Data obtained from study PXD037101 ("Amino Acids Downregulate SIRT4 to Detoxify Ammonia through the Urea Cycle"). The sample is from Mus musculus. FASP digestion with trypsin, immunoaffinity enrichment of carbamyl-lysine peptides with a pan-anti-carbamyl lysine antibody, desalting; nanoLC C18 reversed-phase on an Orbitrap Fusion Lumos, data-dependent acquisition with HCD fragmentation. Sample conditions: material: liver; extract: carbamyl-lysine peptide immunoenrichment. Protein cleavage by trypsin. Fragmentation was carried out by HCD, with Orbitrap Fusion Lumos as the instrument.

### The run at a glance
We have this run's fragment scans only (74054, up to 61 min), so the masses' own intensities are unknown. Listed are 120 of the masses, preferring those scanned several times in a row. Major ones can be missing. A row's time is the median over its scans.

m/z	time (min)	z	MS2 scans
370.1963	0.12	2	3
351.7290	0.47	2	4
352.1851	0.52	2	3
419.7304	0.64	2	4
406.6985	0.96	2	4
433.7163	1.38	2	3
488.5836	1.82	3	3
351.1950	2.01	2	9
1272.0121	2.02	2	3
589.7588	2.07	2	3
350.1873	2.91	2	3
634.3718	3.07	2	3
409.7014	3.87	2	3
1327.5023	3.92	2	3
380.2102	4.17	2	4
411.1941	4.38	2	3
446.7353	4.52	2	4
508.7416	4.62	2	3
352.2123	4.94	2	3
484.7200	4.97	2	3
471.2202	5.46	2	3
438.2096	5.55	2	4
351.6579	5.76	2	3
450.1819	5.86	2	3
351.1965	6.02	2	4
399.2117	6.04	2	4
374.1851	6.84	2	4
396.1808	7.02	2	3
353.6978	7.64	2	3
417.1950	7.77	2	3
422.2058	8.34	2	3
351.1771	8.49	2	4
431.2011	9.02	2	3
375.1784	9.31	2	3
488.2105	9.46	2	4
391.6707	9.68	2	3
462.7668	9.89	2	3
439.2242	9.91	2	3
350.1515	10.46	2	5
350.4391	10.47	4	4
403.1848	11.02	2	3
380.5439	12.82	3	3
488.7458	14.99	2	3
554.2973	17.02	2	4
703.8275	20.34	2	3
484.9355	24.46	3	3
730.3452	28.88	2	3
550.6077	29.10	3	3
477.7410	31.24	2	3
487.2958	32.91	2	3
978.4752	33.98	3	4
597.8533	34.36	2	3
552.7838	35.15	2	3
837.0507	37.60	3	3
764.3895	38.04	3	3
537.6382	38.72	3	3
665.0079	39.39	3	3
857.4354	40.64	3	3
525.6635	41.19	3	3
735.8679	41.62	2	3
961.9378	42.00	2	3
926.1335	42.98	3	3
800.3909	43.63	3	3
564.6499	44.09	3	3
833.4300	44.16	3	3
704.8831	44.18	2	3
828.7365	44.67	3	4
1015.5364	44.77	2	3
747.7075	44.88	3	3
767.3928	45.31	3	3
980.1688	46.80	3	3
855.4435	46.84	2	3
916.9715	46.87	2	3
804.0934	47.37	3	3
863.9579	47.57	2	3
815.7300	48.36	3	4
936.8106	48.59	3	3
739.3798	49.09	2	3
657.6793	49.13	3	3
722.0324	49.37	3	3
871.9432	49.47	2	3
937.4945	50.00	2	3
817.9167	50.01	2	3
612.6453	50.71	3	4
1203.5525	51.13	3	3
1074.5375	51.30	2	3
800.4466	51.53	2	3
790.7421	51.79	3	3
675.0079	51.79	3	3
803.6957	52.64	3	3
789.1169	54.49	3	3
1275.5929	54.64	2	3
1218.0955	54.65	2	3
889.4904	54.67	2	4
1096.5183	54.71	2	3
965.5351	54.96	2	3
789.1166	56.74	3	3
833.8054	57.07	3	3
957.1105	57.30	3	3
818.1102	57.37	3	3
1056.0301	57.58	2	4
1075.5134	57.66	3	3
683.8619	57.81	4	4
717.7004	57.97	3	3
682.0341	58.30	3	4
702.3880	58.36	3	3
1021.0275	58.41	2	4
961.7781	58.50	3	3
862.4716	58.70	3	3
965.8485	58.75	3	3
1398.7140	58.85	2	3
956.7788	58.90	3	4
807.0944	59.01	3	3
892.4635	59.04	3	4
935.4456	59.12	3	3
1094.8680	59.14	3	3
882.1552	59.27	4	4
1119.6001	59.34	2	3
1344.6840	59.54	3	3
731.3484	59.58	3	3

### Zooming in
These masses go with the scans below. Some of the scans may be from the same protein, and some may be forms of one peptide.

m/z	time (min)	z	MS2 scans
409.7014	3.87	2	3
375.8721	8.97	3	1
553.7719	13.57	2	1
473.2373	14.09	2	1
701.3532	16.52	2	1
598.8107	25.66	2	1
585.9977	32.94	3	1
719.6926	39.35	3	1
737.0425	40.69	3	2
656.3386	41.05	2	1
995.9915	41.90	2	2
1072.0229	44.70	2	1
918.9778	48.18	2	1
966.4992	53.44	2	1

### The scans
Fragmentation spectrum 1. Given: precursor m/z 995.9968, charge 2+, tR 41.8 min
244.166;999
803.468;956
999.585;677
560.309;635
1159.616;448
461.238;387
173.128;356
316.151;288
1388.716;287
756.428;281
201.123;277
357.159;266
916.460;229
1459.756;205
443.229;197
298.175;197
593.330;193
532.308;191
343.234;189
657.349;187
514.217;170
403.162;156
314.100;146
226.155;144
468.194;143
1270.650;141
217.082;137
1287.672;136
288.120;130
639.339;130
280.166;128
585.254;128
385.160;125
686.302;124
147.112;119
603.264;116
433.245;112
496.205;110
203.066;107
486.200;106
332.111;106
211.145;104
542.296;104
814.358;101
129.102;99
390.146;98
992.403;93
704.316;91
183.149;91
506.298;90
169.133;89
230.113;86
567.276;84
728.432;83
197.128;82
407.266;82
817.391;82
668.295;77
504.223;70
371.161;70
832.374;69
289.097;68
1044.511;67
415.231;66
Proposed peptide: SLDSEATQC(cam)PVPLSYVPK, probability 0.99
Protein: UDP-glucuronosyltransferase 1A1 (Ugt1a1, Q63886)
Peak annotations: y1-18 129.102, y1 147.112, internal PV-28 169.133, a2 173.128, internal PL-28 183.149, internal PV 197.128, b2 201.123, internal DS 203.066, internal PL 211.145, internal SE 217.082, y2-18 226.155, internal TQ 230.113, y2 244.166, internal PLS-18 280.166, internal SEA 288.120, internal QC(cam) 289.097, internal PLS 298.175, internal DSE-18 314.100, b3 316.151, internal DSE 332.111, y3 343.234, internal C(cam)PV 357.159, internal TQC(cam) 390.146, internal PVPL 407.266, internal PLSY 461.238, y4 506.298, b5-18 514.217, internal PLSYV 560.309, b6-18 585.254, y5 593.330, b6 603.264, b7-18 686.302, b7 704.316, y7 803.468, b8-18 814.358, b8 832.374, b9 992.403, y9 999.585, y10 1159.616, y11-17 1270.650, y11 1287.672, y12 1388.716, y13 1459.756

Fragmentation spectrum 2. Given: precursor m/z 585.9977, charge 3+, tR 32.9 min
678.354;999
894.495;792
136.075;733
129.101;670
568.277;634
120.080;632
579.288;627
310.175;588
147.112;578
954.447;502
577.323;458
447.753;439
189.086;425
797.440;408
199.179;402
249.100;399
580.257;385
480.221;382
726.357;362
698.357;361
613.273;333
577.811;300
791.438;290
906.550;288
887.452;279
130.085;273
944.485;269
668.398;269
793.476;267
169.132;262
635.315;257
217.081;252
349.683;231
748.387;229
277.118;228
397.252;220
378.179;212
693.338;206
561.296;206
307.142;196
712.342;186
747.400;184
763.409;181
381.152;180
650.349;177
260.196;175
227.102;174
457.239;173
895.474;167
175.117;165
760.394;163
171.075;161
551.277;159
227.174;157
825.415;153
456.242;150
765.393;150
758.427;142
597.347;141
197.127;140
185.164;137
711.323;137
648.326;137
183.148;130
Proposed peptide: (cam)-GHEVVVIAPEASIHIK, probability 0.55; alternatively GH(cam)EVVVIAPEASIHIK, probability 0.15; alternatively none of these, probability 0.30
Protein: UDP-glucuronosyltransferase 1A1 (Ugt1a1, Q63886), if the peptide is right
Peak annotations (best match): y1-18 129.101, y1-17 130.085, y1 147.112, y2 260.196, b3 381.152, y3 397.252, y8^2 447.753, b4 480.221, b5 579.288, internal PEASIH 635.315, y6 668.398, b6 678.354, b7 791.438, y7 797.440, y8 894.495

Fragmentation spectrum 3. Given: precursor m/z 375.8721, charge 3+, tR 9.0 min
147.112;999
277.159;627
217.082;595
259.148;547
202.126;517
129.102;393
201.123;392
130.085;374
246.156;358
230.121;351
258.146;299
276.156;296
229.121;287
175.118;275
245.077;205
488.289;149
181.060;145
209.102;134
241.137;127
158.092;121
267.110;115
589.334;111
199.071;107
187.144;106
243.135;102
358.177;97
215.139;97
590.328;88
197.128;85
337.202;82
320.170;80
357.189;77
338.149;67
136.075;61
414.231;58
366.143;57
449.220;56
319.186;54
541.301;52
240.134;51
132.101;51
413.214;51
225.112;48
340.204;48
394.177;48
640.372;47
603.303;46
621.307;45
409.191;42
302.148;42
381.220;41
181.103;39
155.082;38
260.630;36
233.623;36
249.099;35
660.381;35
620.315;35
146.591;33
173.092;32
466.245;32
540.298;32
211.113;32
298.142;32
Proposed peptide: KAHEATLEAR, probability 0.99
Protein: ELKS/Rab6-interacting/CAST family member 1 (Erc1, Q99MI1)
Peak annotations: y1-17 158.092, y1 175.118, b4-17^2 225.112, b4^2 233.623, y2 246.156, b5-17^2 260.630, b3-18 319.186, b3-17 320.170, b3 337.202, y3-18 357.189, y3-17 358.177, b4-17 449.220, b4 466.245, y4 488.289, y5 589.334, b6-18 620.315, b6-17 621.307, y6 660.381

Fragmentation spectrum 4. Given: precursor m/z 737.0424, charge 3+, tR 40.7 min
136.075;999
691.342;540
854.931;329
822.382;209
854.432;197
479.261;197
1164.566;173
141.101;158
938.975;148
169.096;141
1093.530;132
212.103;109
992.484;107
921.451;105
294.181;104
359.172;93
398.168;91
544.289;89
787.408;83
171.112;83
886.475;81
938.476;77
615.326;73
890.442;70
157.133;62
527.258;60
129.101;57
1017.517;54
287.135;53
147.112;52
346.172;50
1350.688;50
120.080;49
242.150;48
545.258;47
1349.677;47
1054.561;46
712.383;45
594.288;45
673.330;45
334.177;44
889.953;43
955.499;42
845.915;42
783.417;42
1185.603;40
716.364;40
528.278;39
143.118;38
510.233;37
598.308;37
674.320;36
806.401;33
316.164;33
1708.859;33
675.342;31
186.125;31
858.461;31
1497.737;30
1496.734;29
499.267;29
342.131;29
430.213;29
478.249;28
Proposed peptide: IGYPAPNFK(cam)ATAVMPDGQFK, probability 0.90
Protein: Peroxiredoxin-1 (Prdx1, P35700)
Peak annotations: immonium F 120.080, y1-18 129.101, immonium Y 136.075, internal PA-28 141.101, a2 143.118, y1 147.112, internal PA 169.096, b2 171.112, internal PN 212.103, y2 294.181, b3-18 316.164, b3 334.177, y6^2 346.172, internal PNF 359.172, internal PDGQ 398.168, y4 479.261, internal PAPNF 527.258, internal PNFK(cam) 544.289, y5 594.288, internal PNFK(cam)A 615.326, y6-18 673.330, y6-17 674.320, y12^2 675.342, y6 691.342, y7 822.382, y15-17^2 845.915, y15^2 854.432, y15^2 M+1 854.931, y16^2 889.953, y8 921.451, y17^2 938.476, y17^2 M+1 938.975, y9 992.484, y10 1093.530, y11 1164.566, y12 1349.677, y12 M+1 1350.688, y13 1496.734, y13 M+1 1497.737

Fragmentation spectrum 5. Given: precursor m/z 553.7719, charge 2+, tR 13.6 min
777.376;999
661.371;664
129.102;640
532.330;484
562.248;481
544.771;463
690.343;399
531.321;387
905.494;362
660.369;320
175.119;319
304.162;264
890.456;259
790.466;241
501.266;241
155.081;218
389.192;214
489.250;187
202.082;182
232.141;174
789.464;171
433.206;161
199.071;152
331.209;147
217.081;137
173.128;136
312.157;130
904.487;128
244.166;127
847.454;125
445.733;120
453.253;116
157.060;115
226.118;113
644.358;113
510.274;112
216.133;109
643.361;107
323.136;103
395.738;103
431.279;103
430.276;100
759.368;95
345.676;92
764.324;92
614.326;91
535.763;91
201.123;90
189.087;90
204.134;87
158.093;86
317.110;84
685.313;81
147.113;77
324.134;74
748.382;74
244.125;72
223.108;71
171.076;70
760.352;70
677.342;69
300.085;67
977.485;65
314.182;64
Proposed peptide: ESLSKEEER, probability 0.99
Protein: Iron-sulfur clusters transporter ABCB7, mitochondrial (Abcb7, Q61102)
Peak annotations: y1-17 158.093, y1 175.119, a2 189.087, b2-18 199.071, b2 217.081, y2 304.162, b3-18 312.157, y5^2 345.676, y6^2 389.192, y3 433.206, y7^2 445.733, y8^2 489.250, prec-18^2 544.771, y4 562.248, y5 690.343, y6-18 759.368, y6-17 760.352, y6 777.376, y7 890.456, y8 977.485
Probable co-eluting peptide: SNDKETVVGR, 2+, precursor 552.79. Ions: b2 202.082, y2 232.141, b3 317.110, y3 331.209, y4 430.276, y6 660.369

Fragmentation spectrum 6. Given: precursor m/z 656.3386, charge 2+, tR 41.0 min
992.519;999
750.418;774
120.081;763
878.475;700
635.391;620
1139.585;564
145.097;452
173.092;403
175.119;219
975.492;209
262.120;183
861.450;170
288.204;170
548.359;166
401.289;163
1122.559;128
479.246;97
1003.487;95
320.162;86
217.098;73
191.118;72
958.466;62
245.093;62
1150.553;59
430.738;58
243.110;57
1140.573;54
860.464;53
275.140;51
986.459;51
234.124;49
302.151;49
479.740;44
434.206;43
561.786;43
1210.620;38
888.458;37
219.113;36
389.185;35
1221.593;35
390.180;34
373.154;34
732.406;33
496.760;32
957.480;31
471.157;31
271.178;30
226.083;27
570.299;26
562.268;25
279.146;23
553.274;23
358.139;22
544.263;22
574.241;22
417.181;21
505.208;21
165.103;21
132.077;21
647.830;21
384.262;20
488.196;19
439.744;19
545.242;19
Proposed peptide: TAFNQDSFLLR, probability 0.99
Protein: UDP-glucuronosyltransferase 1A1 (Ugt1a1, Q63886)
Peak annotations: immonium F 120.081, a2 145.097, b2 173.092, y1 175.119, internal AF-28 191.118, internal AF 219.113, internal FN-28 234.124, internal NQ 243.110, internal FN 262.120, y2-17 271.178, y2 288.204, b3-18 302.151, b3 320.162, internal NQD 358.139, y3-17 384.262, internal FNQ 390.180, y3 401.289, b4-17 417.181, y7-18^2 430.738, b4 434.206, y7^2 439.744, y8^2 496.760, internal FNQD 505.208, b5-17 545.242, y4 548.359, y9-17^2 561.786, b5 562.268, y9^2 570.299, y5 635.391, prec-17^2 647.830, y6-18 732.406, y6 750.418, y7-18 860.464, y7-17 861.450, y7 878.475, y8-17 975.492, y8 992.519, y9-17 1122.559, y9 1139.585, y10 1210.620

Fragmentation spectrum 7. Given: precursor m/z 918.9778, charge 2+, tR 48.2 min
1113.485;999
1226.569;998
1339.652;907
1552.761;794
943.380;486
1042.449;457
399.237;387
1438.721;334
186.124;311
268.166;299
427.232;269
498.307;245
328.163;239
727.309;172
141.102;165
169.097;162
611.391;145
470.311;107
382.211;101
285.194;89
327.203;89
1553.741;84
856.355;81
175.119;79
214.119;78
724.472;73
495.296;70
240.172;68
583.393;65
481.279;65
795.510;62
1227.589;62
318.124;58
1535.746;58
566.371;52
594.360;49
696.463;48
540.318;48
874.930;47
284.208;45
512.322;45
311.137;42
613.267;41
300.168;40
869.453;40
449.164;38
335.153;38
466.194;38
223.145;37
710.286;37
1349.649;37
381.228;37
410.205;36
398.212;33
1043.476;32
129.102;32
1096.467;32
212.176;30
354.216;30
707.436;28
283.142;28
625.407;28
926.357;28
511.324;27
Proposed peptide: VK(cam)NVLLAVSENFMC(cam)R, probability 0.70; alternatively none of these, probability 0.30
Protein: UDP-glucuronosyltransferase 1A1 (Ugt1a1, Q63886), if the peptide is right
Peak annotations: y1 175.119, internal NV-28 186.124, internal NV 214.119, b2-17 268.166, b2 285.194, internal K(cam)N 300.168, y2-17 318.124, internal NVL 327.203, y2 335.153, b3-18 381.228, b3-17 382.211, b3 399.237, y3-17 449.164, y3 466.194, a4 470.311, b4-17 481.279, b4 498.307, internal K(cam)NVL 512.322, a5 583.393, b5-17 594.360, b5 611.391, y4 613.267, b6-17 707.436, y5-17 710.286, b6 724.472, y5 727.309, b7 795.510, y6 856.355, y14^2 869.453, y7-17 926.357, y7 943.380, y8 1042.449, y9-17 1096.467, y9 1113.485, y10 1226.569, y11 1339.652, y12 1438.721, y13-17 1535.746, y13 1552.761

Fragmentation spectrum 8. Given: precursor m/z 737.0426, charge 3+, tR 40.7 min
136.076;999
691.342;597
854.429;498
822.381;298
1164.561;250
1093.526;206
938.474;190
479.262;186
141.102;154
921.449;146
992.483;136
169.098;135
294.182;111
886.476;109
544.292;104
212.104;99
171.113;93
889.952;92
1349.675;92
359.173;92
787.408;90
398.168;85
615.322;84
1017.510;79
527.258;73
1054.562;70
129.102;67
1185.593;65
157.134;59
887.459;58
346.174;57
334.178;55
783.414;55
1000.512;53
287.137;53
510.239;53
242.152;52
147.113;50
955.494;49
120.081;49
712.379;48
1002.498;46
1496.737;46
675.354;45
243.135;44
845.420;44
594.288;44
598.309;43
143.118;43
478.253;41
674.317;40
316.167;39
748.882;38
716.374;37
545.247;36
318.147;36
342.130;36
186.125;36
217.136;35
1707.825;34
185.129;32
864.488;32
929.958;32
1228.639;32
The same precursor as scan 4 and at about the same time. The peaks in common include scan 4's y10, y11, y12, y12^2, y13, y15^2, y16^2 and y17^2.
Proposed peptide: IGYPAPNFK(cam)ATAVMPDGQFK, probability 0.90
Protein: Peroxiredoxin-1 (Prdx1, P35700)
Peak annotations: immonium F 120.081, y1-18 129.102, immonium Y 136.076, internal PA-28 141.102, a2 143.118, y1 147.113, internal PA 169.098, b2 171.113, internal PN 212.104, y2 294.182, b3-18 316.167, internal GYP 318.147, b3 334.178, y6^2 346.174, internal PNF 359.173, internal PDGQ 398.168, y4 479.262, internal PAPNF 527.258, internal PNFK(cam) 544.292, y5 594.288, internal PNFK(cam)A 615.322, y6-17 674.317, y12^2 675.354, y6 691.342, internal PAPNFK(cam) 712.379, internal PNFK(cam)AT 716.374, y13^2 748.882, y7 822.381, y15-18^2 845.420, y15^2 854.429, y16^2 889.952, y8 921.449, y17-17^2 929.958, y17^2 938.474, y9 992.483, y10 1093.526, y11 1164.561, y12 1349.675, y13 1496.737

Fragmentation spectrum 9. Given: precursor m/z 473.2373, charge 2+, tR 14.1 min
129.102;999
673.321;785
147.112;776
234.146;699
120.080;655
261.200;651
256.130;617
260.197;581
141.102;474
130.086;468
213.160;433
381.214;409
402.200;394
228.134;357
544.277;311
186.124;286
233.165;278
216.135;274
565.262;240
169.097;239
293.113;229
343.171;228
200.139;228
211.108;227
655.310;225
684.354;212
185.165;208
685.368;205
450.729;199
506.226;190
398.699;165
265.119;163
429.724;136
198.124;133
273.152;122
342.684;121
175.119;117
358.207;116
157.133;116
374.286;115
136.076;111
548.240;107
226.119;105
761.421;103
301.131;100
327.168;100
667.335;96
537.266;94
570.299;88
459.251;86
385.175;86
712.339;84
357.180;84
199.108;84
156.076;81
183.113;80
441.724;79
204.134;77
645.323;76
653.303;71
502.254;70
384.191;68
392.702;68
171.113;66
Proposed peptide: SK(cam)EYFSK, probability 0.70; alternatively none of these, probability 0.30
Protein: Peroxiredoxin-1 (Prdx1, P35700) (or a close relative), if the peptide is right
Peak annotations: immonium F 120.080, y1-18 129.102, y1-17 130.086, immonium Y 136.076, y1 147.112, y2-18 216.135, y2 234.146, b2-17 256.130, internal EY-28 265.119, b2 273.152, internal EY 293.113, y3 381.214, b3-18 384.191, b3-17 385.175, b3 402.200, y6^2 429.724, a4 537.266, y4 544.277, b4-17 548.240, b4 565.262, y5-18 655.310, y5 673.321, b5 712.339

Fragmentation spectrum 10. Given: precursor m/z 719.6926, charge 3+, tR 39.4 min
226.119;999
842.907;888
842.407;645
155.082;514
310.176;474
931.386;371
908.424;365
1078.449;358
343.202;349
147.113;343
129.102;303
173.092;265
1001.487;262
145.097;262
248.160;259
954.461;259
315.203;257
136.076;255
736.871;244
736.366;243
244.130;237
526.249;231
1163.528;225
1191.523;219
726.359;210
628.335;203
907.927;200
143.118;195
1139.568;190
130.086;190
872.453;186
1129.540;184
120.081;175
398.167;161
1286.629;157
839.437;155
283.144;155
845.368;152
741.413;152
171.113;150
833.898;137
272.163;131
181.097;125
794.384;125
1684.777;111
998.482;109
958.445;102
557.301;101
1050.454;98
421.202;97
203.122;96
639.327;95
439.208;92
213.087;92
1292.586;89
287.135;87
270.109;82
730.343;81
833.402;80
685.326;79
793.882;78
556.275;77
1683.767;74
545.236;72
Proposed peptide: ATAVMPDGQFK(cam)DISLSEYK, probability 0.75; alternatively none of these, probability 0.25
Protein: Peroxiredoxin-1 (Prdx1, P35700), if the peptide is right
Peak annotations: immonium F 120.081, y1-18 129.102, y1-17 130.086, immonium Y 136.076, internal AV-28 143.118, a2 145.097, y1 147.113, b2-18 155.082, internal AV 171.113, b2 173.092, internal PD 213.087, b3-18 226.119, b3 244.130, y2 310.176, a4 315.203, b4 343.202, internal PDGQ 398.167, y3-18 421.202, y3 439.208, y4 526.249, y5 639.327, y6 726.359, internal PDGQFK(cam) 730.343, y12^2 736.366, y12^2 M+1 736.871, y13^2 793.882, y13^2 M+1 794.384, y14-18^2 833.402, y14-17^2 833.898, y7 839.437, y14^2 842.407, y14^2 M+1 842.907, y15^2 907.927, y15^2 M+1 908.424, y8 954.461, y9 1139.568, y10 1286.629

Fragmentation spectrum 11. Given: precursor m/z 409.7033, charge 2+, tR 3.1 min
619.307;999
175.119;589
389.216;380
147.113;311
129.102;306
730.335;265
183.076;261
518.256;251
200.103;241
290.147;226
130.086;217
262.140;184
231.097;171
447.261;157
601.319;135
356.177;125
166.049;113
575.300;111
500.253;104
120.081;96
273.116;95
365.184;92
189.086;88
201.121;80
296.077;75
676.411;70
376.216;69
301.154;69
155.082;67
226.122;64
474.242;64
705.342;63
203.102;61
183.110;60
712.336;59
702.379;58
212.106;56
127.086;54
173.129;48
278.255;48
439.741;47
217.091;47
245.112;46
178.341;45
Proposed peptide: AQTEVDR, probability 0.99
Protein: ELKS/Rab6-interacting/CAST family member 1 (Erc1, Q99MI1)
Peak annotations: y1 175.119, b2-17 183.076, b2 200.103, internal TE-28 203.102, internal TE 231.097, y2-17 273.116, y2 290.147, b3 301.154, y6-18^2 365.184, y3 389.216, y4-18 500.253, y4 518.256, y5 619.307, y6-17 730.335

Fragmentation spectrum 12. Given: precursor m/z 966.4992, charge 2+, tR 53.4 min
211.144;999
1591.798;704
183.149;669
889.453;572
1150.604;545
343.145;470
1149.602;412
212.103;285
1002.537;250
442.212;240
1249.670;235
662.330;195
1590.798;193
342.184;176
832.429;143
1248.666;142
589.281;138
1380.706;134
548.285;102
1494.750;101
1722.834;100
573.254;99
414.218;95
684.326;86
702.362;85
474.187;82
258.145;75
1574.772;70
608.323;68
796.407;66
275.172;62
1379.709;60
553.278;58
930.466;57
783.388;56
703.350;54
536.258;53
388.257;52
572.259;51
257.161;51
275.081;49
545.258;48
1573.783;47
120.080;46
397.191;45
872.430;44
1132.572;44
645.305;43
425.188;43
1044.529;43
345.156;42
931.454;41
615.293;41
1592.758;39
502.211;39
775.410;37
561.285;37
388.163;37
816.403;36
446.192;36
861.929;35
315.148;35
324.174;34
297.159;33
Proposed peptide: PIMPNMVFIGGINC(cam)LQK, probability 0.99
Protein: UDP-glucuronosyltransferase 1A1 (Ugt1a1, Q63886)
Peak annotations: immonium F 120.080, a2 183.149, b2 211.144, internal PN 212.103, y2-18 257.161, y2-17 258.145, internal NC(cam) 275.081, y2 275.172, b3-18 324.174, b3 342.184, internal MPN 343.145, internal NMV 345.156, internal INC(cam) 388.163, y3 388.257, internal PNMV 442.212, b5-17 536.258, y4 548.285, b5 553.278, internal PNMVF 589.281, y5-17 645.305, y5 662.330, b6 684.326, internal PNMVFI 702.362, y6 775.410, b7 783.388, y7 832.429, y8-17 872.430, y8 889.453, b8 930.466, y9 1002.537, y10-17 1132.572, y10 1149.602, y10 M+1 1150.604, y11 1248.666, y12 1379.709, y14-17 1573.783, y14 1590.798

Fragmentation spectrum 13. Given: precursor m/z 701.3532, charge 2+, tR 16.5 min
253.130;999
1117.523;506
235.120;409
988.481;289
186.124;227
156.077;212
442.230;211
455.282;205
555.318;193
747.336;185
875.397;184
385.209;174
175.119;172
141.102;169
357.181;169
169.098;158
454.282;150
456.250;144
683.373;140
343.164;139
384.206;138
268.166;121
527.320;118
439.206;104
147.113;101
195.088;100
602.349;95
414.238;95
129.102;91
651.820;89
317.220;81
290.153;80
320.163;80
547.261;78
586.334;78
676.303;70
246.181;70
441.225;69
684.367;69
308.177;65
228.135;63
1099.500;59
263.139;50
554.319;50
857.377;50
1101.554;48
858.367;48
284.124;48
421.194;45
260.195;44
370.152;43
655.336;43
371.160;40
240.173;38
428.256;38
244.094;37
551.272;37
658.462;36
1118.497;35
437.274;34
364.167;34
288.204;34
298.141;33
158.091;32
Proposed peptide: VK(cam)ELQAEQEDR, probability 0.75; alternatively none of these, probability 0.25
Protein: Vigilin (Hdlbp, Q8VDJ3), if the peptide is right
Peak annotations: y1-17 158.091, y1 175.119, b2-17 268.166, y2 290.153, b3 414.238, internal K(cam)EL 428.256, b4 527.320, y4 547.261, y10^2 651.820, y5 676.303, y6 747.336, y7-18 857.377, y7-17 858.367, y7 875.397, y8 988.481, y9-18 1099.500, y9 1117.523

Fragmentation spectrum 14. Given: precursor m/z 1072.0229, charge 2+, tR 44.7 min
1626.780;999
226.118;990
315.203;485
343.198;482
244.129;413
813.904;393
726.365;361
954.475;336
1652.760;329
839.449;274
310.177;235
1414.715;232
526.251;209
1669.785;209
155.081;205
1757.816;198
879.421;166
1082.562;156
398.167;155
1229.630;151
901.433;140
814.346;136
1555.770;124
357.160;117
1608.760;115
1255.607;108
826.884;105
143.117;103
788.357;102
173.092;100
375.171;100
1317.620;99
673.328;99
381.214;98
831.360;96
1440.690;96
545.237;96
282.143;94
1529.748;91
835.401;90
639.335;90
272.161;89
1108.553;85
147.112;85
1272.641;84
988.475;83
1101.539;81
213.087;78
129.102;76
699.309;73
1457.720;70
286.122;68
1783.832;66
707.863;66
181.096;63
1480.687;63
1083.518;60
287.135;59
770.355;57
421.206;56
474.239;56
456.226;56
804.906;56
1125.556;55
Proposed peptide: no confident match

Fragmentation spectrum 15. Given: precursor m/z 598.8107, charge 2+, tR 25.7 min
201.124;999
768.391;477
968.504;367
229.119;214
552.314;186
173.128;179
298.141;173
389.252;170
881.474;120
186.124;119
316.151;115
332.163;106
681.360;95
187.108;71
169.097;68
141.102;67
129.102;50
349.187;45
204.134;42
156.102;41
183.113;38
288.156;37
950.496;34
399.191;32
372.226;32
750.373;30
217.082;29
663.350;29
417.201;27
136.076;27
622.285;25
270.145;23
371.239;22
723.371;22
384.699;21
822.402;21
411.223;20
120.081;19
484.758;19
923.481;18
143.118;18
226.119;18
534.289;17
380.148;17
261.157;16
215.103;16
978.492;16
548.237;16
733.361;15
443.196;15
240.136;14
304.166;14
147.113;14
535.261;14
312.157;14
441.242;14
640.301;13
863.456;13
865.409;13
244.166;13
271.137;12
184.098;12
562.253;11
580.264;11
Proposed peptide: DISLSEYK(cam)GK, probability 0.70; alternatively DISLSEYKGK(cam), probability 0.05; alternatively none of these, probability 0.25
Protein: Peroxiredoxin-1 (Prdx1, P35700), if the peptide is right
Peak annotations (best match): y1-18 129.102, immonium Y 136.076, y1 147.113, y2-18 186.124, y2-17 187.108, a2 201.124, y2 204.134, internal SE 217.082, b2 229.119, a3 288.156, b3-18 298.141, b3 316.151, internal YK(cam) 349.187, y3-18 371.239, y3-17 372.226, internal SEY 380.148, y6^2 384.699, y3 389.252, b4-18 411.223, internal SLSE 417.201, y7^2 441.242, y8^2 484.758, y4 552.314, y5-18 663.350, y5 681.360, y6-18 750.373, y6 768.391, y7-18 863.456, y7 881.474, y8-18 950.496, y8 968.504

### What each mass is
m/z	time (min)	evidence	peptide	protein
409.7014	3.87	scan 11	AQTEVDR	Erc1
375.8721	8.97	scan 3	KAHEATLEAR	Erc1
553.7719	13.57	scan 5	ESLSKEEER	Abcb7
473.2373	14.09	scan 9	SK(cam)EYFSK (uncertain)	Prdx1 (or a close relative), if the peptide is right
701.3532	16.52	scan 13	VK(cam)ELQAEQEDR (uncertain)	Hdlbp, if the peptide is right
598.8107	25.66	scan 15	DISLSEYK(cam)GK (uncertain)	Prdx1, if the peptide is right
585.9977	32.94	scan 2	(cam)-GHEVVVIAPEASIHIK (uncertain)	Ugt1a1, if the peptide is right
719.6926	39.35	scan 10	ATAVMPDGQFK(cam)DISLSEYK (uncertain)	Prdx1, if the peptide is right
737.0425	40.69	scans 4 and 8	IGYPAPNFK(cam)ATAVMPDGQFK	Prdx1
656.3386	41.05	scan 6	TAFNQDSFLLR	Ugt1a1
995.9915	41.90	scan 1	SLDSEATQC(cam)PVPLSYVPK	Ugt1a1
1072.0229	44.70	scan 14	not assigned	-
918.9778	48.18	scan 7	VK(cam)NVLLAVSENFMC(cam)R (uncertain)	Ugt1a1, if the peptide is right
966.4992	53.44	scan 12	PIMPNMVFIGGINC(cam)LQK	Ugt1a1

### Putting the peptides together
- Scans 1, 6 and 12: 3 peptides of UDP-glucuronosyltransferase 1A1 (Ugt1a1, Q63886). These scans cover residues 100-110, 180-197 and 269-285 of its 535 residues. Scans 2 and 7 may belong here too.
- Scans 3 and 11: 2 peptides of ELKS/Rab6-interacting/CAST family member 1 (Erc1, Q99MI1). These scans cover residues 719-728 and 754-760 of its 1120 residues.